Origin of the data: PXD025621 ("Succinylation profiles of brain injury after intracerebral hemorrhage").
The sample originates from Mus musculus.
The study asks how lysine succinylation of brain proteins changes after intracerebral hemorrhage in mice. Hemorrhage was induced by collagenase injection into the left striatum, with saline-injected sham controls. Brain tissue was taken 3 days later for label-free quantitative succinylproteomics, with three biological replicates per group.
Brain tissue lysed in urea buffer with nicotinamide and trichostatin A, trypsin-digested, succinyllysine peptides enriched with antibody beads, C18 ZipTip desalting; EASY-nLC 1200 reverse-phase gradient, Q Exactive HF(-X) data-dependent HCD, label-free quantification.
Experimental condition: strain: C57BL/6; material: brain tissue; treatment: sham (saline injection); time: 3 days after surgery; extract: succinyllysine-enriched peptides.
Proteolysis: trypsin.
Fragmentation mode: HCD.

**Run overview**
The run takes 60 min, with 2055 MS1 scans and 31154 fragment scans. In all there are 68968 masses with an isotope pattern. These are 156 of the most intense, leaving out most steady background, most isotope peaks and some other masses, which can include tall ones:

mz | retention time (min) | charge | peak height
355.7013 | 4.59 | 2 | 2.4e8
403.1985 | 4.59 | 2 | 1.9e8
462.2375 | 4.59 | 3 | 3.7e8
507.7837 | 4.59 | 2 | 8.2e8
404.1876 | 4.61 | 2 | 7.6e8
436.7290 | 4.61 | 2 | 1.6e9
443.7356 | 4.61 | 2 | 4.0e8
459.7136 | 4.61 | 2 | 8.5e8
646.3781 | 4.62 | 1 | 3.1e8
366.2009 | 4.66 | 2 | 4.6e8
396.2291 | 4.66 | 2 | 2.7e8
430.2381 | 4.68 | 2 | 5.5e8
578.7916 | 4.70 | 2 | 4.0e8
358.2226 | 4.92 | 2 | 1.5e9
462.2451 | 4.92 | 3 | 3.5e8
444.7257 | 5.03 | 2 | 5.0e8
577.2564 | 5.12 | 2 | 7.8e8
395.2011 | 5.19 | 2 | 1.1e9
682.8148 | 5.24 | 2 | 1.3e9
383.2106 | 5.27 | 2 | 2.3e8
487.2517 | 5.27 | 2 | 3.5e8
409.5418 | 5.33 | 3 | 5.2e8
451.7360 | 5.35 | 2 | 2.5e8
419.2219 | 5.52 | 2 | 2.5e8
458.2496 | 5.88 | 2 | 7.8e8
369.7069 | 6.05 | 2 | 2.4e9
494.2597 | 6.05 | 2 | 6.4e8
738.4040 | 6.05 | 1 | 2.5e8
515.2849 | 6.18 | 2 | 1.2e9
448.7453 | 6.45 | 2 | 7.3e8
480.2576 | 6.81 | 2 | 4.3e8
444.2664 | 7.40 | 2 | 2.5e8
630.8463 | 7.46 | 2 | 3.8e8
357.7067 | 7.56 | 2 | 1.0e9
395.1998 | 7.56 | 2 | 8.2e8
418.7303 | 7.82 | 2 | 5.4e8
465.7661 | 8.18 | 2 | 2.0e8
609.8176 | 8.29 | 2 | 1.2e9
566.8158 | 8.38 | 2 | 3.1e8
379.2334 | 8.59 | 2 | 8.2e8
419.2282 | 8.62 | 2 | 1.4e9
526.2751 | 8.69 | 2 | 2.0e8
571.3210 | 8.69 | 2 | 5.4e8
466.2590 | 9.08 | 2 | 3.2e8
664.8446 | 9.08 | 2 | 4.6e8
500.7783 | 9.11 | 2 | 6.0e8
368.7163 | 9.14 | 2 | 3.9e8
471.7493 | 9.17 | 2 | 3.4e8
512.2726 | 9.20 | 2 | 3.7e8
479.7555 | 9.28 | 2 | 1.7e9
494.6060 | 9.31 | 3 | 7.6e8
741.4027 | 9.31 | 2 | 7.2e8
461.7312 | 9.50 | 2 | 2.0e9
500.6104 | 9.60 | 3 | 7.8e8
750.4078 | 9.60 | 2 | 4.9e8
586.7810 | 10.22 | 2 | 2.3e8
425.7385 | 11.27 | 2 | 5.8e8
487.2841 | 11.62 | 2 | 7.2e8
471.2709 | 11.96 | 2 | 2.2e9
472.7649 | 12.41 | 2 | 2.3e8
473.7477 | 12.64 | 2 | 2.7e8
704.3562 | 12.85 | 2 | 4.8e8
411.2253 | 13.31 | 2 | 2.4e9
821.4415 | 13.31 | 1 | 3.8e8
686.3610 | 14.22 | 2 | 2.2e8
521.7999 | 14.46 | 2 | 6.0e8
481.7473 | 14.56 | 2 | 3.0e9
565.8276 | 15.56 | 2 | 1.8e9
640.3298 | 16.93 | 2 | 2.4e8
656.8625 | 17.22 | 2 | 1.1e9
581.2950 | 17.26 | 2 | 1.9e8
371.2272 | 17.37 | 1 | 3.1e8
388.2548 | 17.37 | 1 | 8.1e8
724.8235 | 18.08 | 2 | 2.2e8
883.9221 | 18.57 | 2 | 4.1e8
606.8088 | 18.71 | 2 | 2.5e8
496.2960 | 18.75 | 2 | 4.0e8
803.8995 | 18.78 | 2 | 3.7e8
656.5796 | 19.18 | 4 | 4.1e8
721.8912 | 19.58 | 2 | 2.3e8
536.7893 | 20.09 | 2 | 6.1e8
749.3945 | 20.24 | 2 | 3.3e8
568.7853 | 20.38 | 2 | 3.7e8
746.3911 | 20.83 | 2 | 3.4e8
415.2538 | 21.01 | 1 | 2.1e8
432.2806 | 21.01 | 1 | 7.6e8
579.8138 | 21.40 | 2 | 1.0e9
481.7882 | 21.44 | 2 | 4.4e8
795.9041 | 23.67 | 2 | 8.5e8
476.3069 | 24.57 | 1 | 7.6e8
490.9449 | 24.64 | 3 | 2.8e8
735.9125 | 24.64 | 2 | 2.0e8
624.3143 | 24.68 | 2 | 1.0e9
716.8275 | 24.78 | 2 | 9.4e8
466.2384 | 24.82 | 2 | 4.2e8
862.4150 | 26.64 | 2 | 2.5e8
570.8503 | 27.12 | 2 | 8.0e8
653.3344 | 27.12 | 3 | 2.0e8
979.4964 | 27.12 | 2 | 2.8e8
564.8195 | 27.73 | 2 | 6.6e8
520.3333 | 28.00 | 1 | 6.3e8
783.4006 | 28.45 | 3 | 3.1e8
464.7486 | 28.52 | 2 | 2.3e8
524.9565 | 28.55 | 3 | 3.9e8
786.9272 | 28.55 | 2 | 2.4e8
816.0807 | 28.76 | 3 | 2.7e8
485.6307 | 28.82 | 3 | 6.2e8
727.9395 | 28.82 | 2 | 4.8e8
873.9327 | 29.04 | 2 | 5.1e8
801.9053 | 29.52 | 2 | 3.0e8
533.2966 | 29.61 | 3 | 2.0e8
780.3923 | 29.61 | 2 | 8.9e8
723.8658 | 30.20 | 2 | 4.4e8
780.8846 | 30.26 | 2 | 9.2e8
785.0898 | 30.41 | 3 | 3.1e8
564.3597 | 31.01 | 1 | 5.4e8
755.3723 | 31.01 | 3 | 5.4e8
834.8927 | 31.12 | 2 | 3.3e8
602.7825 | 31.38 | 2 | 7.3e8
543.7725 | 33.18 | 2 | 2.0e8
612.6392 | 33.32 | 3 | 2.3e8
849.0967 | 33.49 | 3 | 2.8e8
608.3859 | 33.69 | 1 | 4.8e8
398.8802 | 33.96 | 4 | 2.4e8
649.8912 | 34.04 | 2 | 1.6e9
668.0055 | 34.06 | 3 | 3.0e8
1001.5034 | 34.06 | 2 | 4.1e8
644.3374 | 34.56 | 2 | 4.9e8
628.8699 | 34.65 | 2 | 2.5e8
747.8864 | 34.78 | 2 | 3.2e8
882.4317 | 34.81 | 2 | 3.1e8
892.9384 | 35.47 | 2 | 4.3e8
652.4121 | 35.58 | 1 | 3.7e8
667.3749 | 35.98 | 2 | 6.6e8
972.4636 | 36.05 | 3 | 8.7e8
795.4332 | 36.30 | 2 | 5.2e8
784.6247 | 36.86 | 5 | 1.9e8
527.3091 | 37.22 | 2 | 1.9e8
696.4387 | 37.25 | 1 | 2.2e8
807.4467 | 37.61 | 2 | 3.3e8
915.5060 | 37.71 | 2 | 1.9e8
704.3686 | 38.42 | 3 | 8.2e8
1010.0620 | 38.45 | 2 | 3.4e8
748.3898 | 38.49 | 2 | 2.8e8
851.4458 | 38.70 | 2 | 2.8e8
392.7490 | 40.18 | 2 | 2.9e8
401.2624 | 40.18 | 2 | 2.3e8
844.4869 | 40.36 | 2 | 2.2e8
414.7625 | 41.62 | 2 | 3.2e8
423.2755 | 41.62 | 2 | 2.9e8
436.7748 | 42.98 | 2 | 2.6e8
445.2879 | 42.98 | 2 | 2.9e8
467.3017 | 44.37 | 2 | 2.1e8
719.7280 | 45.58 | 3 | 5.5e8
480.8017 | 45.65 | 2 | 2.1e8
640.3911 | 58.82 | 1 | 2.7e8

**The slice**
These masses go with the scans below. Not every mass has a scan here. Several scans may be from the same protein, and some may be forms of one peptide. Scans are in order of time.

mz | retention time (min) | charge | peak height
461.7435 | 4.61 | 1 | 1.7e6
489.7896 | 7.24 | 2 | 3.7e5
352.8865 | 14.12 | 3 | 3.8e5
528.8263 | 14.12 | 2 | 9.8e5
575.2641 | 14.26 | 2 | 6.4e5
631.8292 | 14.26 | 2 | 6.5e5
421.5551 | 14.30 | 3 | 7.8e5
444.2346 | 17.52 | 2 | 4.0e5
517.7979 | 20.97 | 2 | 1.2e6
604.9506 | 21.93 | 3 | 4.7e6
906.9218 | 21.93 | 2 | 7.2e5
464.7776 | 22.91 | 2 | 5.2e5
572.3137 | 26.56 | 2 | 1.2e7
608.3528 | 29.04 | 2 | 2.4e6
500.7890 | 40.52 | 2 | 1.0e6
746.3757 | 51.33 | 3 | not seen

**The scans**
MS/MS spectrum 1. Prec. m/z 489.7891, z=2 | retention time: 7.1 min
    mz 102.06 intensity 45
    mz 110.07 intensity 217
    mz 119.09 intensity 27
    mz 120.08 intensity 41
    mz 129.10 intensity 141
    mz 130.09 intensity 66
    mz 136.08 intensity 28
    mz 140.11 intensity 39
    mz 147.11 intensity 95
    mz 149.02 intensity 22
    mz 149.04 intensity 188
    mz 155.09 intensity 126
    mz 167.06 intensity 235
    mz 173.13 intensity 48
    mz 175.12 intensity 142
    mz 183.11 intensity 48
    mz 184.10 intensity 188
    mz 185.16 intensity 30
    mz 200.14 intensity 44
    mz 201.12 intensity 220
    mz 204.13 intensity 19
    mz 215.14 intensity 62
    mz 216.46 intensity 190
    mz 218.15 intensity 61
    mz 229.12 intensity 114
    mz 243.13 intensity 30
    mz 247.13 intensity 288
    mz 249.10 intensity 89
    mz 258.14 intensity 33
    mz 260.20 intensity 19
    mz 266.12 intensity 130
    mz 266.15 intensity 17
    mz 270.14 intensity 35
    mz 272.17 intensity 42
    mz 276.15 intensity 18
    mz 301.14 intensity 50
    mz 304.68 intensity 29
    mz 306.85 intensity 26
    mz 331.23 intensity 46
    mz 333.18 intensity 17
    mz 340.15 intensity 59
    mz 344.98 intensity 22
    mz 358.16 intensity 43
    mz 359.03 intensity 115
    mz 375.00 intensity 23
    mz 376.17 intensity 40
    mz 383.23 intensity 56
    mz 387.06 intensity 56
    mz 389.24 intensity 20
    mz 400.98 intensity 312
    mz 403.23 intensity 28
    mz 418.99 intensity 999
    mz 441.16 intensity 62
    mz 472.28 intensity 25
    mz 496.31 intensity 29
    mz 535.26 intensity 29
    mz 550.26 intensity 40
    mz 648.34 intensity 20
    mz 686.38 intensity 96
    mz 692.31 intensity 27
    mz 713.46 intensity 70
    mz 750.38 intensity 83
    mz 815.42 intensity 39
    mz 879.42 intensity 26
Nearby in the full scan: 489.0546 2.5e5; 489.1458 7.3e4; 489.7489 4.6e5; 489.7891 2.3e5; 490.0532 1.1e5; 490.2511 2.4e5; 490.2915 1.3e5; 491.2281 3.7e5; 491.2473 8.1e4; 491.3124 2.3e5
Best candidate: HQPTAIIAK, 0.80
Source protein: Transketolase (Tkt, P40142), if the peptide is right
Fragment ions:
ion	m/z
y2-NH3	201.12
immonium H	110.07
y1-H2O	129.10
b2	266.12
y1	147.11
b2-NH3	249.10
y7	713.46
y1-NH3	130.09
y2	218.15
y3	331.23
y2-H2O	200.14
b5	535.26
b6	648.34

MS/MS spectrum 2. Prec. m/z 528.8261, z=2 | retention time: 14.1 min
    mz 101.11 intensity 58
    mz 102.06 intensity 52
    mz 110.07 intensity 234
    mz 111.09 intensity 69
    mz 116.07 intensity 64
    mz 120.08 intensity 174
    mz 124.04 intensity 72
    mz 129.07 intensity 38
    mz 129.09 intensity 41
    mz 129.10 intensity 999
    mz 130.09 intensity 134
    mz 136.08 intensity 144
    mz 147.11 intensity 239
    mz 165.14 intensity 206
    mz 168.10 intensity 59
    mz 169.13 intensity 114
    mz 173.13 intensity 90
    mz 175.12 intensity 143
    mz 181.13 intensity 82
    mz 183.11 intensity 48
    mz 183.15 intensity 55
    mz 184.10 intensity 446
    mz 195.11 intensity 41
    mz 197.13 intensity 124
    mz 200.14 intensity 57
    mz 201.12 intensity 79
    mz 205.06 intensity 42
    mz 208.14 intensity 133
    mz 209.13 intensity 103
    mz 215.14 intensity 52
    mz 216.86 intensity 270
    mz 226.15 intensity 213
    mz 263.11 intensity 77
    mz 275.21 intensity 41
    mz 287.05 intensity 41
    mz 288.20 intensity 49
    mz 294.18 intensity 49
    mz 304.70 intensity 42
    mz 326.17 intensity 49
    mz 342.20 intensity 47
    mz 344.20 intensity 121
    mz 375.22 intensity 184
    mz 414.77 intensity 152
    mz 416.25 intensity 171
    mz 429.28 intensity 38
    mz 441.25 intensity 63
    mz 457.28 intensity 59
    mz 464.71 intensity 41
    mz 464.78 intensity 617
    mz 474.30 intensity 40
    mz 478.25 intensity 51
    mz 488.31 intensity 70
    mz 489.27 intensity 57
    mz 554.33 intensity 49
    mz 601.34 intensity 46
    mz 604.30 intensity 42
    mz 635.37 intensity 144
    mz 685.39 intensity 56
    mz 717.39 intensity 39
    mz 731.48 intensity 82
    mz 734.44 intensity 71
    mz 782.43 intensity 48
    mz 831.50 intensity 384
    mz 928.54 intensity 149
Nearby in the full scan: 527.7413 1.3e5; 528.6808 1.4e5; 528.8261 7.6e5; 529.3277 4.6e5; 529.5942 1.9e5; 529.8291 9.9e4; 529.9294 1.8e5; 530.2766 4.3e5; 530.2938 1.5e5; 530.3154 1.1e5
Best candidate: KPPVFLK(+100.02)K, 0.99
Source protein: Oxaloacetate tautomerase Fahd2a, mitochondrial (Fahd2a, Q3TC72)
Fragment ions:
ion	m/z
y1-H2O	129.10
y7^2+	464.78
y6	831.50
y1	147.11
b2	226.15
y2	375.22
immonium F	120.08
y6^2+	416.25
y7	928.54
y4	635.37
y1-NH3	130.09
b2-H2O	208.14
int PVF	344.20
b2-NH3	209.13
y5	734.44
y3	488.31
int PPVF	441.25
int PVFL	457.28
a1	101.11
int FLK(+100.02)	489.27
int PVFLK(+100.02)	685.39
int PPV	294.18
int PPVFL	554.33

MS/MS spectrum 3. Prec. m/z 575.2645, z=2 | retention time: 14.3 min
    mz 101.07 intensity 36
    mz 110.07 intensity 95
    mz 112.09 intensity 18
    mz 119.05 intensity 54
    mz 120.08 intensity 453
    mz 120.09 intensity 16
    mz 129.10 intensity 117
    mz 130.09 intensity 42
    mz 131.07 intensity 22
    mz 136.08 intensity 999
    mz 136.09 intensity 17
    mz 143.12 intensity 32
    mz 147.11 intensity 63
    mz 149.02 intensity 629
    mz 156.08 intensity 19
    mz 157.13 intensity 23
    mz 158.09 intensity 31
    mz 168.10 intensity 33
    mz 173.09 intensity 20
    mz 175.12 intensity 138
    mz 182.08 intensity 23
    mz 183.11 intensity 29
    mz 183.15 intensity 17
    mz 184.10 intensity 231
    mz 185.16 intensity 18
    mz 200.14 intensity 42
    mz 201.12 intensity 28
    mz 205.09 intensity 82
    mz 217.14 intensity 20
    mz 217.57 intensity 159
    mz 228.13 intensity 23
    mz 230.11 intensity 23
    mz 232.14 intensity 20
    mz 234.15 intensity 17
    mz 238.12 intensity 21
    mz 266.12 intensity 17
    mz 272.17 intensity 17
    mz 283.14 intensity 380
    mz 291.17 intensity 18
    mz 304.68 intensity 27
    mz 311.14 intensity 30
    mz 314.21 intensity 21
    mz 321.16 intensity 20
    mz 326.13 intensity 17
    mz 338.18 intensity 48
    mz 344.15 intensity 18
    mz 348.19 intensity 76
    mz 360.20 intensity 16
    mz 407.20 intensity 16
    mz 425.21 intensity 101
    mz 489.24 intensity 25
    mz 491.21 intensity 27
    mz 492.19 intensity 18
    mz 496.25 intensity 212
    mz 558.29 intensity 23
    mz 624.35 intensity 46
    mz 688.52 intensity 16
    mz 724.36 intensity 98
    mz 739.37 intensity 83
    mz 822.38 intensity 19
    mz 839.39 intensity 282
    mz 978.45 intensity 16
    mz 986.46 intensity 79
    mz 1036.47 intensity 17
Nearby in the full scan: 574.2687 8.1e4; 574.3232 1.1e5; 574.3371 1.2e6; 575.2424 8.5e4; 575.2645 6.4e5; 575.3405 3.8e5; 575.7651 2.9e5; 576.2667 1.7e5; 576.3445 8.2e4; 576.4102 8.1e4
Best candidate: YFDK(+100.02)ASYR, 0.99
Source protein: Transketolase (Tkt, P40142) (or a close relative)
Fragment ions:
ion	m/z
immonium Y	136.08
immonium F	120.08
a2	283.14
y6	839.39
y4	496.25
y1	175.12
y3	425.21
y5	724.36
y7	986.46
y2	338.18
y1-NH3	158.09
b2	311.14
int FDK(+100.02)	491.21
y2-NH3	321.16
immonium R-NH3	112.09
int DK(+100.02)	344.15

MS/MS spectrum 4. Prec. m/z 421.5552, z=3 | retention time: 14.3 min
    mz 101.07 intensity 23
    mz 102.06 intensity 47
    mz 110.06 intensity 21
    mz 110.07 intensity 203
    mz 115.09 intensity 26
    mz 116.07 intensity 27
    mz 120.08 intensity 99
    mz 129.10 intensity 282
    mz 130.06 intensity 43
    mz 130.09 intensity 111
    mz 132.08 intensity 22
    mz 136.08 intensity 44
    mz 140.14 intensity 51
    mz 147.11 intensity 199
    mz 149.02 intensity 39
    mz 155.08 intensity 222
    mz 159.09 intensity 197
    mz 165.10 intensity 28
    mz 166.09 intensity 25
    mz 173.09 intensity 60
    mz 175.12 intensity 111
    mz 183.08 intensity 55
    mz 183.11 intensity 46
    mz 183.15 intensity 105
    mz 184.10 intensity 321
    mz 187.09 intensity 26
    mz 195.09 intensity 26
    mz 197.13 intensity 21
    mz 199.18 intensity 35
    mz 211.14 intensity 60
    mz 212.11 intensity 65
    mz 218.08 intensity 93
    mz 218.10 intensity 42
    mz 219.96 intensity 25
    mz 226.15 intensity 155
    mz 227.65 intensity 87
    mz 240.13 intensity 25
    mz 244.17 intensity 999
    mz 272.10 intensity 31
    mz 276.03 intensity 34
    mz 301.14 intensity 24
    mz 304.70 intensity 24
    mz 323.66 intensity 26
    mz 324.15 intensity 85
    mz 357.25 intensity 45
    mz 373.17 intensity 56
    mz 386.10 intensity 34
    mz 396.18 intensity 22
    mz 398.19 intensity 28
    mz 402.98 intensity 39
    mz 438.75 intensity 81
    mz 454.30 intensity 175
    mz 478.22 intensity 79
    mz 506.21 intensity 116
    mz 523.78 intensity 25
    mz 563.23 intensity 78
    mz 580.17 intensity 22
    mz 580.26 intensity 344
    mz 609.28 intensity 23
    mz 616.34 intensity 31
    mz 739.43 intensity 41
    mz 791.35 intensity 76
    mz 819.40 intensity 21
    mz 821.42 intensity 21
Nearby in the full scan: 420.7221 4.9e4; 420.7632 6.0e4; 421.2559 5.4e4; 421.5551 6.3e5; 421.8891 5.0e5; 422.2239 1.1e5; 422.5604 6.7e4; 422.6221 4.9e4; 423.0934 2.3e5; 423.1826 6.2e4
Best candidate: EAWHGK(+100.02)PLPK, 0.99
Source protein: Transketolase (Tkt, P40142)
Fragment ions:
ion	m/z
y2	244.17
y1-H2O	129.10
immonium H	110.07
y1	147.11
immonium W	159.09
y4	454.30
y2-H2O	226.15
b4-H2O	506.21
y1-NH3	130.09
int PL-CO	183.15
y4^2+	227.65
int WH	324.15
y7^2+	438.75
b5-H2O	563.23
b6-H2O	791.35
int PL	211.14
a2	173.09
b2-H2O	183.08
a1	102.06
y3	357.25
y6	739.43
int HG	195.09
int WHGK(+100.02)	609.28
b6-H2O^2+	396.18

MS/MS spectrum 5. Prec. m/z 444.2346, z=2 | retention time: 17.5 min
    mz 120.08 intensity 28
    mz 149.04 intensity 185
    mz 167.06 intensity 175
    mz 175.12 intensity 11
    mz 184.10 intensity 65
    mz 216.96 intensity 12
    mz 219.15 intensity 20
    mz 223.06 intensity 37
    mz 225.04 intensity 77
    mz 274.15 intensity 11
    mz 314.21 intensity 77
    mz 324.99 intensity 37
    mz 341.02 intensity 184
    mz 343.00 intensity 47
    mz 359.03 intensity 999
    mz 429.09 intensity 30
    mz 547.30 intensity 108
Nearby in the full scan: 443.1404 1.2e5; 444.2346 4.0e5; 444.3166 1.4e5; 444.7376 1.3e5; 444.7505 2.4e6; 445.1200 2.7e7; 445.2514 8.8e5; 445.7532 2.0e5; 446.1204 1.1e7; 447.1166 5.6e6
Best candidate: unknown

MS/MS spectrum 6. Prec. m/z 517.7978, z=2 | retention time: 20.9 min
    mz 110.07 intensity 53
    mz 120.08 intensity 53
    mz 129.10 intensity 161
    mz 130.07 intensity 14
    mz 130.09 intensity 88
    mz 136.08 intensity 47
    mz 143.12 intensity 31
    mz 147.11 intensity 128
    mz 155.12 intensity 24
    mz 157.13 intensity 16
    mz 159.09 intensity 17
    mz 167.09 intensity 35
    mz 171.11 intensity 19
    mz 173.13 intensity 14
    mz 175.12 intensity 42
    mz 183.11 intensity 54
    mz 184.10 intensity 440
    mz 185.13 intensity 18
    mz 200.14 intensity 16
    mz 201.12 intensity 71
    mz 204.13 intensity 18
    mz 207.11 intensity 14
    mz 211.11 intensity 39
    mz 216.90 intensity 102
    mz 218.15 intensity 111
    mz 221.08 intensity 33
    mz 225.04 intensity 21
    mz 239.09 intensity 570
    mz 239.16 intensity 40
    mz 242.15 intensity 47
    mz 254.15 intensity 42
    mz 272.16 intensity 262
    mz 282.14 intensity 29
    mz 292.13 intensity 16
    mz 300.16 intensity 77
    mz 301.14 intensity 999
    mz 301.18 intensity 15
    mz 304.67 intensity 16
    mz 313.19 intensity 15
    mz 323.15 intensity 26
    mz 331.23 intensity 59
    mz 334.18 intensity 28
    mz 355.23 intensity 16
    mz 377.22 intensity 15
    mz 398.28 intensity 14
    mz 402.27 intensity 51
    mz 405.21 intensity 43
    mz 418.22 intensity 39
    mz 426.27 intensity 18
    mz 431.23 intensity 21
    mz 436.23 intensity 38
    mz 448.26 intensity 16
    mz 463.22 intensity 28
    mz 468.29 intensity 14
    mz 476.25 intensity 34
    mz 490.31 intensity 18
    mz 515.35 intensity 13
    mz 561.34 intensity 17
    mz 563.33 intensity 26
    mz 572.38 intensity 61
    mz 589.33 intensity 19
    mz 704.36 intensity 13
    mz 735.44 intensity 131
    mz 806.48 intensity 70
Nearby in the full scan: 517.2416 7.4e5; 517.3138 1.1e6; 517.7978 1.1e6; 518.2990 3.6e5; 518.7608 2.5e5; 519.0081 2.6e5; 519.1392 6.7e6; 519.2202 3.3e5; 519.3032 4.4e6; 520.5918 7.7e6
Best candidate: K(+100.02)AYGLALAK, 0.99
Source protein: Transketolase (Tkt, P40142)
Fragment ions:
ion	m/z
a2	272.16
y1-H2O	129.10
y7	735.44
y1	147.11
y2	218.15
y1-NH3	130.09
b2	300.16
a1	201.12
y8	806.48
y6	572.38
y3	331.23
y4	402.27
int GLA	242.15
immonium Y	136.08
int AYGL	405.21
b8-NH3^2+	436.23
b2-H2O	282.14
int YGL	334.18
b3	463.22
int GLAL	355.23
int AYG	292.13
y2-H2O	200.14
b6	704.36
y5	515.35

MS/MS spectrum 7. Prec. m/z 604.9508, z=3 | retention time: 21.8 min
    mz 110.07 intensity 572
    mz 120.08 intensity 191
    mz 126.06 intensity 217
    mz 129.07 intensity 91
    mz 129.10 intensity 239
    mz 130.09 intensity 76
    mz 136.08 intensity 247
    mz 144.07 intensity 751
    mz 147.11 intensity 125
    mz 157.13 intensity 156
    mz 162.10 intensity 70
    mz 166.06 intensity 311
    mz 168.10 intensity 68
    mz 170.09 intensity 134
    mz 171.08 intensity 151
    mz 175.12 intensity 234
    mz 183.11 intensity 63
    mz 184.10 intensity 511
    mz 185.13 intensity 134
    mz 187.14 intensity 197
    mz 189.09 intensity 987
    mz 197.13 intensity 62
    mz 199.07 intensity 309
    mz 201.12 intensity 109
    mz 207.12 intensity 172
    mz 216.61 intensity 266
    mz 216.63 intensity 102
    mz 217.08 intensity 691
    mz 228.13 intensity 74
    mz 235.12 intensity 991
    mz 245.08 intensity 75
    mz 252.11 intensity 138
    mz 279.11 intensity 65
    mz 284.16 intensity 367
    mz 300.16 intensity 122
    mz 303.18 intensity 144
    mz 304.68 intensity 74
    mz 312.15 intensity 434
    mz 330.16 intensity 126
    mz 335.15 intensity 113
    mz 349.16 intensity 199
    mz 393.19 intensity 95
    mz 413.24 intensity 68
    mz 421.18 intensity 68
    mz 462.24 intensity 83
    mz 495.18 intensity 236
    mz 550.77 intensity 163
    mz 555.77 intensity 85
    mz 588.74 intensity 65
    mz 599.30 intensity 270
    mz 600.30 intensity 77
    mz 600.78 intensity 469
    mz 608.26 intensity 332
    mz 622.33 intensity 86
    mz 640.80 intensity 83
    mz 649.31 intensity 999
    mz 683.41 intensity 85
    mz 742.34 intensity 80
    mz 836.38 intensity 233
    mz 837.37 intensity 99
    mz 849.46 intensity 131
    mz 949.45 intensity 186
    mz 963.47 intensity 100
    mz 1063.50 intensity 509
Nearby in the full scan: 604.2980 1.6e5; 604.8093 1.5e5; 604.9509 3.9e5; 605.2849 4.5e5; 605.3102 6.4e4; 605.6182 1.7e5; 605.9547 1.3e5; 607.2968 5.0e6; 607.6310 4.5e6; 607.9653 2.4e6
Best candidate: DTIADPHNLK(+100.02)IC(+57.02)C(+57.02)R, 0.99
Source protein: Oxaloacetate tautomerase Fahd2a, mitochondrial (Fahd2a, Q3TC72)
Fragment ions:
ion	m/z
y9^2+	649.31
int PH	235.12
a2	189.09
b2	217.08
immonium H	110.07
y7	1063.50
y8^2+	600.78
b3-H2O	312.15
y4	608.26
b2-H2O	199.07
y3	495.18
y1	175.12
y5	836.38
int PHN	349.16
y6	949.45
int PH-CO	207.12
int IA-CO	157.13
int HN	252.11
int IA	185.13
b3	330.16
int IAD	300.16
y2	335.15
int PHNL	462.24
y9-NH3^2+	640.80
y11^2+	742.34
int NL	228.13
int ADPH	421.18

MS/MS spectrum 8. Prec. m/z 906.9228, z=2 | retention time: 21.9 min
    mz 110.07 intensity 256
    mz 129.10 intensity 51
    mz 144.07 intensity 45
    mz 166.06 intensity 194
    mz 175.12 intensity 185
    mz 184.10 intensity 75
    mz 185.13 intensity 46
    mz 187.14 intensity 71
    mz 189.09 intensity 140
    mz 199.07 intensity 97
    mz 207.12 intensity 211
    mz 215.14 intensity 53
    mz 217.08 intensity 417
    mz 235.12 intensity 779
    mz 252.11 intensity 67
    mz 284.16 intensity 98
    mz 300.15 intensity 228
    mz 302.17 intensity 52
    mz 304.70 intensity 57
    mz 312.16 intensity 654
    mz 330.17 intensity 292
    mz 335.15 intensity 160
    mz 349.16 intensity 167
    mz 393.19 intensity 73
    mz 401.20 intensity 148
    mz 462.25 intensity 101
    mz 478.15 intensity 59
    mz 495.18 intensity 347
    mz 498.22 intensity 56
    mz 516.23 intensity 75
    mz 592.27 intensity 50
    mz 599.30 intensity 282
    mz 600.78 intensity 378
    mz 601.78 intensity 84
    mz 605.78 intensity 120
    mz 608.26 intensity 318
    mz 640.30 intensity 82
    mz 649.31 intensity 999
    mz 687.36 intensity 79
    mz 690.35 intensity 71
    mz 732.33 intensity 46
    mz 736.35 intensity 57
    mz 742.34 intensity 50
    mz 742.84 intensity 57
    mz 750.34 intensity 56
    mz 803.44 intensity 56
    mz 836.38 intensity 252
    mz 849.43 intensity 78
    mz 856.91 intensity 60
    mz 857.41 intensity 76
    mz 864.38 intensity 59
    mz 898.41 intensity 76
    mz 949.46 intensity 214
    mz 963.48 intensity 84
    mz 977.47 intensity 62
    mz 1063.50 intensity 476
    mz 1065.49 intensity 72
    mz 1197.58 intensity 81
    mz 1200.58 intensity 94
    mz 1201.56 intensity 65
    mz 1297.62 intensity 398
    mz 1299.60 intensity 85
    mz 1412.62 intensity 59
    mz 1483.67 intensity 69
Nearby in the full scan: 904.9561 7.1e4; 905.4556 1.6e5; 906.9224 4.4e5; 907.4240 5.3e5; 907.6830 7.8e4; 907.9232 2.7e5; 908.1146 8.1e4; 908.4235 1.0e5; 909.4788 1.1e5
Same neutral mass as scan 7, at another charge and at about the same time. Recurring here: that scan's y3, y4, y5, y6, y7, y8^2+, y9^2+ and y11^2+.
Best candidate: DTIADPHNLK(+100.02)IC(+57.02)C(+57.02)R, 0.99
Source protein: Oxaloacetate tautomerase Fahd2a, mitochondrial (Fahd2a, Q3TC72)
Fragment ions:
ion	m/z
y9^2+	649.31
int PH	235.12
b3-H2O	312.16
y7	1063.50
b2	217.08
y9	1297.62
y8^2+	600.78
y3	495.18
y4	608.26
b3	330.17
immonium H	110.07
y5	836.38
int IAD	300.15
y6	949.46
int PH-CO	207.12
y1	175.12
int PHN	349.16
y2	335.15
b4	401.20
a2	189.09
int PHNL	462.25
b2-H2O	199.07
p-NH3^2+	898.41
b5	516.23
int TI-CO	187.14
y11	1483.67
int HN	252.11
b9	977.47
b8	864.38
y3-NH3	478.15
y11^2+ iso1	742.84
b5-H2O	498.22
int PHNLK(+100.02)I	803.44
b7	750.34
int TI	215.14
a3	302.17
y8-NH3^2+	592.27
y11^2+	742.34
int IA	185.13
b7-H2O	732.33

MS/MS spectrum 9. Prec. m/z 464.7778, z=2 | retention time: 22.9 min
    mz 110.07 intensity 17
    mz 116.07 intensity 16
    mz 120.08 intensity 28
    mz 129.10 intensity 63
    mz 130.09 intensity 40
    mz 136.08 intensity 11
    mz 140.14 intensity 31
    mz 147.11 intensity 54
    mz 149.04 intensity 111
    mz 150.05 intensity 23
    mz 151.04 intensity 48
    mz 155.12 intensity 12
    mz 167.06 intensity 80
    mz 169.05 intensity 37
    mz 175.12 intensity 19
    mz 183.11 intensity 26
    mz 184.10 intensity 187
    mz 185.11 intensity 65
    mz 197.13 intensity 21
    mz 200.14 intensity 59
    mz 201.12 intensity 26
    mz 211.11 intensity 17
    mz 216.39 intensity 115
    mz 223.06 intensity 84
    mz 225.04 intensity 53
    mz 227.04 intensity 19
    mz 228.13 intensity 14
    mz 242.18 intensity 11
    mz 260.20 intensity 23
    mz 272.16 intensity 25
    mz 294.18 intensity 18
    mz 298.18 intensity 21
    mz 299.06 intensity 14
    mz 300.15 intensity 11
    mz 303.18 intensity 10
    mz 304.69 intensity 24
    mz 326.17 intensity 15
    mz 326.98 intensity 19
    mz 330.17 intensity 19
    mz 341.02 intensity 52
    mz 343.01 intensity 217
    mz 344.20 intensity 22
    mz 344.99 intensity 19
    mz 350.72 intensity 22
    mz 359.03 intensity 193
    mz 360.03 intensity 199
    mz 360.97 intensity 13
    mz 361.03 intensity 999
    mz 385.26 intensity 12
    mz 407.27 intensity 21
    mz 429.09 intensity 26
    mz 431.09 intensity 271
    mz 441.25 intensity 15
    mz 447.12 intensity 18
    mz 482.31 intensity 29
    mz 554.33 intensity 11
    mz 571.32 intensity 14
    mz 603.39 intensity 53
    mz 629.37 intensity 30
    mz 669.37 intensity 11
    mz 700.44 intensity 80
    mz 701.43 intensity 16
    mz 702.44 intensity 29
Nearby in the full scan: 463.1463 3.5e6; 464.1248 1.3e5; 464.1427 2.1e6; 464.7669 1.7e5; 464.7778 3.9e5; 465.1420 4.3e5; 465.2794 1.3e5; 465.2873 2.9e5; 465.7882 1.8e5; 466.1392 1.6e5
Best candidate: K(+100.02)PPVFLK, 0.85
Source protein: Oxaloacetate tautomerase Fahd2a, mitochondrial (Fahd2a, Q3TC72)
Fragment ions:
ion	m/z
y6	700.44
y1-H2O	129.10
y1	147.11
y5	603.39
y1-NH3	130.09
immonium F	120.08
a1	201.12
y2	260.20
y6^2+	350.72
a2	298.18
y3	407.27
b2	326.17
y2-H2O	242.18

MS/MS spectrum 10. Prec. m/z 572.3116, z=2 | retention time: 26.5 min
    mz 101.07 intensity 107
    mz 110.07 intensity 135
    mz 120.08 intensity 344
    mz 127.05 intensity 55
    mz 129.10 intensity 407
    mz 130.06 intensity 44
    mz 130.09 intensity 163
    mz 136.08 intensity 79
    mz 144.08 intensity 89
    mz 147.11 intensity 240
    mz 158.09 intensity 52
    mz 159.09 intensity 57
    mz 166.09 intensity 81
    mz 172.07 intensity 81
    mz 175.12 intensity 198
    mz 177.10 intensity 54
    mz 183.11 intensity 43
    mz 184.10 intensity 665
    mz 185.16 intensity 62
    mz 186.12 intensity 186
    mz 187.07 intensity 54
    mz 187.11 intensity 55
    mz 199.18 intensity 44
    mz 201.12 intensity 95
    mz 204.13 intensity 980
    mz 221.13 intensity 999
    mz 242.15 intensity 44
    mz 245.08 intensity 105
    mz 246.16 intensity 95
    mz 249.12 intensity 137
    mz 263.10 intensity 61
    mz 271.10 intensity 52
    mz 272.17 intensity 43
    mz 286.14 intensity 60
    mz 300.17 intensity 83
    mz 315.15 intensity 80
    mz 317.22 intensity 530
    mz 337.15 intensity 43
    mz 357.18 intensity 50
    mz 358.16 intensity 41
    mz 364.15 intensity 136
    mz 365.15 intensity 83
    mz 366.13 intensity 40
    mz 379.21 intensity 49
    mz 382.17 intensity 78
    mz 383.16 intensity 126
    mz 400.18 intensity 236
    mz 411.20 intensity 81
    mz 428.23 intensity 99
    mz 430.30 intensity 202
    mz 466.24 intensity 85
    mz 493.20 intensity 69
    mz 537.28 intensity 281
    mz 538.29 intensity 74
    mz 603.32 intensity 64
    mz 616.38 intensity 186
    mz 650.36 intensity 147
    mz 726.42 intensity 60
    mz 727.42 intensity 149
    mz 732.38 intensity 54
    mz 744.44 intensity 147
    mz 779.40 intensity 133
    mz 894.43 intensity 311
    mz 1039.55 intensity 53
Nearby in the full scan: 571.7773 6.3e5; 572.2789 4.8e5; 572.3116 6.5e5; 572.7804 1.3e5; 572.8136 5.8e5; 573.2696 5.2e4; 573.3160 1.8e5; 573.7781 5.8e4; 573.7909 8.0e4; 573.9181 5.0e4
Best candidate: NGK(+100.02)QWLLGK, 0.99
Source protein: Oxaloacetate tautomerase Fahd2a, mitochondrial (Fahd2a, Q3TC72)
Fragment ions:
ion	m/z
y2	204.13
y3	317.22
y1-H2O	129.10
y1	147.11
b3	400.18
y4	430.30
y5	616.38
y2-H2O	186.12
y1-NH3	130.09
y6-NH3	727.42
y6	744.44
b3-NH3	383.16
immonium Q	101.07
int QWL	428.23
a2	144.08
b2	172.07
b3-H2O	382.17
immonium W	159.09
y2-NH3	187.11
Likely co-fragmented peptide: TFDEIASGFR (2+, m/z 571.78): y1 175.12, b2 249.12, b3 364.15, y3 379.21, y4 466.24, b4 493.20, y5 537.28, y6 650.36, y7 779.40, y8 894.43

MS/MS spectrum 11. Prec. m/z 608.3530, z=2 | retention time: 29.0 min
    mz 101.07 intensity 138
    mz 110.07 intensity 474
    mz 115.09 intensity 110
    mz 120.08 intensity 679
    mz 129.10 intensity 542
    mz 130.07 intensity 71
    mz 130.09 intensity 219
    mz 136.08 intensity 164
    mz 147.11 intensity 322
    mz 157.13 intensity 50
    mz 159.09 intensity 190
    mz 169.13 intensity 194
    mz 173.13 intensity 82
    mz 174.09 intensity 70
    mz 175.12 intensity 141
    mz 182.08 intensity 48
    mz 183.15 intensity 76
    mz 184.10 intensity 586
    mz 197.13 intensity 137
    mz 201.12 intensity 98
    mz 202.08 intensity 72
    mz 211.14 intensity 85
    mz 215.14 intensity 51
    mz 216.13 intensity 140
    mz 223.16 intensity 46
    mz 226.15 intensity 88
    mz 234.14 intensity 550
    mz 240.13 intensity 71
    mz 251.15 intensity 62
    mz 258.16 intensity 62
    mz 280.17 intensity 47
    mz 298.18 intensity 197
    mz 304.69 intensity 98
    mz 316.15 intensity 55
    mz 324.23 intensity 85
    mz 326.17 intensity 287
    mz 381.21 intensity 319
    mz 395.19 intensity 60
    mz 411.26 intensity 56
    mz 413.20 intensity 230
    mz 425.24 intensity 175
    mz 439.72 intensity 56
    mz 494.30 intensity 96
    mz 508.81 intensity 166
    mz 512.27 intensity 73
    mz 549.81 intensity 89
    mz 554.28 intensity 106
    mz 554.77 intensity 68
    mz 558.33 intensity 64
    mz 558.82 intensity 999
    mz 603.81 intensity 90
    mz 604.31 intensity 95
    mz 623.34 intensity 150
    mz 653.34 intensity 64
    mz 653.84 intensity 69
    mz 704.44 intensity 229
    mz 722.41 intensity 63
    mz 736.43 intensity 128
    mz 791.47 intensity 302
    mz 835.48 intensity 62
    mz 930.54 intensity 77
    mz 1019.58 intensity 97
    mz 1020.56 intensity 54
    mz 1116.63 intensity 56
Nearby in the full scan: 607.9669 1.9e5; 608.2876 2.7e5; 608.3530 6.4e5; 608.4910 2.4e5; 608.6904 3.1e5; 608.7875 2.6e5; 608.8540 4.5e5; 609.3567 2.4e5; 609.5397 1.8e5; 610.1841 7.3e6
Best candidate: VPK(+100.02)SPIIFSK, 0.99
Source protein: Oxaloacetate tautomerase Fahd2a, mitochondrial (Fahd2a, Q3TC72)
Fragment ions:
ion	m/z
y9^2+	558.82
immonium F	120.08
y2	234.14
y1-H2O	129.10
y1	147.11
y3	381.21
y7	791.47
int PK(+100.02)	326.17
int PK(+100.02)S	413.20
y6	704.44
y1-NH3	130.09
int SPI	298.18
a2	169.13
b3	425.24
int PK(+100.02)SPI	623.34
y2-H2O	216.13
b2	197.13
int PK(+100.02)SPII	736.43
y8	1019.58
y9-H2O^2+	549.81
int PII	324.23
int PI	211.14
int PI-CO	183.15
b4	512.27
int PIIFS	558.33
b6	722.41
b7	835.48
int PK(+100.02)S-H2O	395.19
int SPII	411.26
y9	1116.63
int K(+100.02)S	316.15
int SPI-H2O	280.17

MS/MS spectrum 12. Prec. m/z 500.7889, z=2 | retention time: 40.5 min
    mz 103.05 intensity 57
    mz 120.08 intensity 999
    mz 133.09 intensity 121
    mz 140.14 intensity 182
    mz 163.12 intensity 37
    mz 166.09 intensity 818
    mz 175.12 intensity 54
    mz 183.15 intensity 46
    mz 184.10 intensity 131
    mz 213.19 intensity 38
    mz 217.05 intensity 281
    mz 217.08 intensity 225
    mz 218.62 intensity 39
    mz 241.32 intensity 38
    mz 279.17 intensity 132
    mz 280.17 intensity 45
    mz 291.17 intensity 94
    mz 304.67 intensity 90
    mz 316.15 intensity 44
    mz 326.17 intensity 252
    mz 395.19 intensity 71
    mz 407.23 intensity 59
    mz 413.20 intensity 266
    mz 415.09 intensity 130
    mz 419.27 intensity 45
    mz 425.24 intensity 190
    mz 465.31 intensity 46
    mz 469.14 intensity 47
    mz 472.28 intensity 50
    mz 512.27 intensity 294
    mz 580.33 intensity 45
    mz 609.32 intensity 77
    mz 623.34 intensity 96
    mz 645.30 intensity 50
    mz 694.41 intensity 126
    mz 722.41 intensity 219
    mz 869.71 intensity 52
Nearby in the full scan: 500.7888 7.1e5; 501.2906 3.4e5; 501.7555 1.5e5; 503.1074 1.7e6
Compared with scan 11, the neutral mass is about 215.13 Da lighter. The peaks in common include that scan's b3, b4 and b6. Shifted by that mass: that scan's y3 to 166.09 (y1 here).
Best candidate: VPK(+100.02)SPIIF, 0.90
Source protein: Oxaloacetate tautomerase Fahd2a, mitochondrial (Fahd2a, Q3TC72)
Fragment ions:
ion	m/z
immonium F	120.08
y1	166.09
b4	512.27
int PK(+100.02)S	413.20
int PK(+100.02)	326.17
b6	722.41
b3	425.24
y2	279.17
a6	694.41
int PK(+100.02)SPI	623.34
b5	609.32
int PK(+100.02)S-H2O	395.19
b3-H2O	407.23
int K(+100.02)S	316.15

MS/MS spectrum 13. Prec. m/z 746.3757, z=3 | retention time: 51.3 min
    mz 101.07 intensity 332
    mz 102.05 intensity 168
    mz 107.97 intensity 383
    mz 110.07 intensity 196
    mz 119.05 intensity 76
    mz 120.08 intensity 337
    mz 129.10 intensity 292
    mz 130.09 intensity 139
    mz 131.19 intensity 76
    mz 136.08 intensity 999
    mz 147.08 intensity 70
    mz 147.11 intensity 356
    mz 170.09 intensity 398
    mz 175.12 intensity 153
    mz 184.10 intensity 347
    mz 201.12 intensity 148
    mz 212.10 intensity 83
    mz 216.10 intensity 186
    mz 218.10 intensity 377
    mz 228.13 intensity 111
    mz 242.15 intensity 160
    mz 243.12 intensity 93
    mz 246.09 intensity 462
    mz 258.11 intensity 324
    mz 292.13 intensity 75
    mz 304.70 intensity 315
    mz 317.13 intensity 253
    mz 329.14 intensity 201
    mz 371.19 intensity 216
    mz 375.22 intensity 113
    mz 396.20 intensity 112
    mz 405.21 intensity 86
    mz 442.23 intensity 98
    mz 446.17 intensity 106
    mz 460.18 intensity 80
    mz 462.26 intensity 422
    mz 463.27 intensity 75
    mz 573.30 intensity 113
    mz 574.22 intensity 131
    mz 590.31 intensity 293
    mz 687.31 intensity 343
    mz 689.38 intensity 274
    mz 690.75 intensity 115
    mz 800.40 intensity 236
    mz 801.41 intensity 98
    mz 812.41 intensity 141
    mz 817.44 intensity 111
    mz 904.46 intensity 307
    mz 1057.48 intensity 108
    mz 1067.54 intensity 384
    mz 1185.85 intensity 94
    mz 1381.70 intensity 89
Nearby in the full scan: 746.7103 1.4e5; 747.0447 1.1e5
Best candidate: NMAEQIIQEIYSQVQSK(+100.02)K, 0.99
Source protein: Transketolase (Tkt, P40142)
Fragment ions:
ion	m/z
immonium Y	136.08
b2	246.09
y3	462.26
y8	1067.54
a2	218.10
y1	147.11
b6	687.31
immonium Q	101.07
int EQ	258.11
y7	904.46
y4	590.31
y1-H2O	129.10
y5	689.38
b3	317.13
b7	800.40
int EQI	371.19
int AEQ	329.14
int SQ	216.10
immonium E	102.05
int QI	242.15
y1-NH3	130.09
b5	574.22
y4-NH3	573.30
y2	375.22
y6	817.44
int QV	228.13
b9	1057.48
b4	446.17
int AEQI	442.23

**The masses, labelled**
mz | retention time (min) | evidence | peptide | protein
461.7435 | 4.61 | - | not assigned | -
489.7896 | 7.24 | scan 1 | HQPTAIIAK (uncertain) | Tkt, if the peptide is right
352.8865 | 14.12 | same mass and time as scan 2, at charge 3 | KPPVFLK(+100.02)K | Fahd2a
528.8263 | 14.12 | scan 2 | KPPVFLK(+100.02)K | Fahd2a
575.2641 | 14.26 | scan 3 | YFDK(+100.02)ASYR | Tkt (or a close relative)
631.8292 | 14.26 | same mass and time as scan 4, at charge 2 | EAWHGK(+100.02)PLPK | Tkt
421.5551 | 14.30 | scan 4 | EAWHGK(+100.02)PLPK | Tkt
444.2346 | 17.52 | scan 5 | not assigned | -
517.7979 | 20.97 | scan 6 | K(+100.02)AYGLALAK | Tkt
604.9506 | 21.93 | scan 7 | DTIADPHNLK(+100.02)IC(+57.02)C(+57.02)R | Fahd2a
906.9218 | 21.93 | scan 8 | DTIADPHNLK(+100.02)IC(+57.02)C(+57.02)R | Fahd2a
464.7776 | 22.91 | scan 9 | K(+100.02)PPVFLK | Fahd2a
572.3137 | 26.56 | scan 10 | NGK(+100.02)QWLLGK | Fahd2a
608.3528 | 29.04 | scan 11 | VPK(+100.02)SPIIFSK | Fahd2a
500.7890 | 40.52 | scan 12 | VPK(+100.02)SPIIF | Fahd2a
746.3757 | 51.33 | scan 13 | NMAEQIIQEIYSQVQSK(+100.02)K | Tkt

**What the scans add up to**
- Scans 2, 7, 8, 9, 10, 11 and 12: 6 peptides of Oxaloacetate tautomerase Fahd2a, mitochondrial (Fahd2a, Q3TC72). These scans cover residues 126-135, 200-208, 224-237 and 287-294 of its 313 residues.
- Scans 3, 4, 6 and 13: 4 peptides of Transketolase (Tkt, P40142). These scans cover residues 141-148, 255-282 and 319-327 of its 623 residues. 1 of the peptides could also come from a close relative. Scan 1 may belong here too.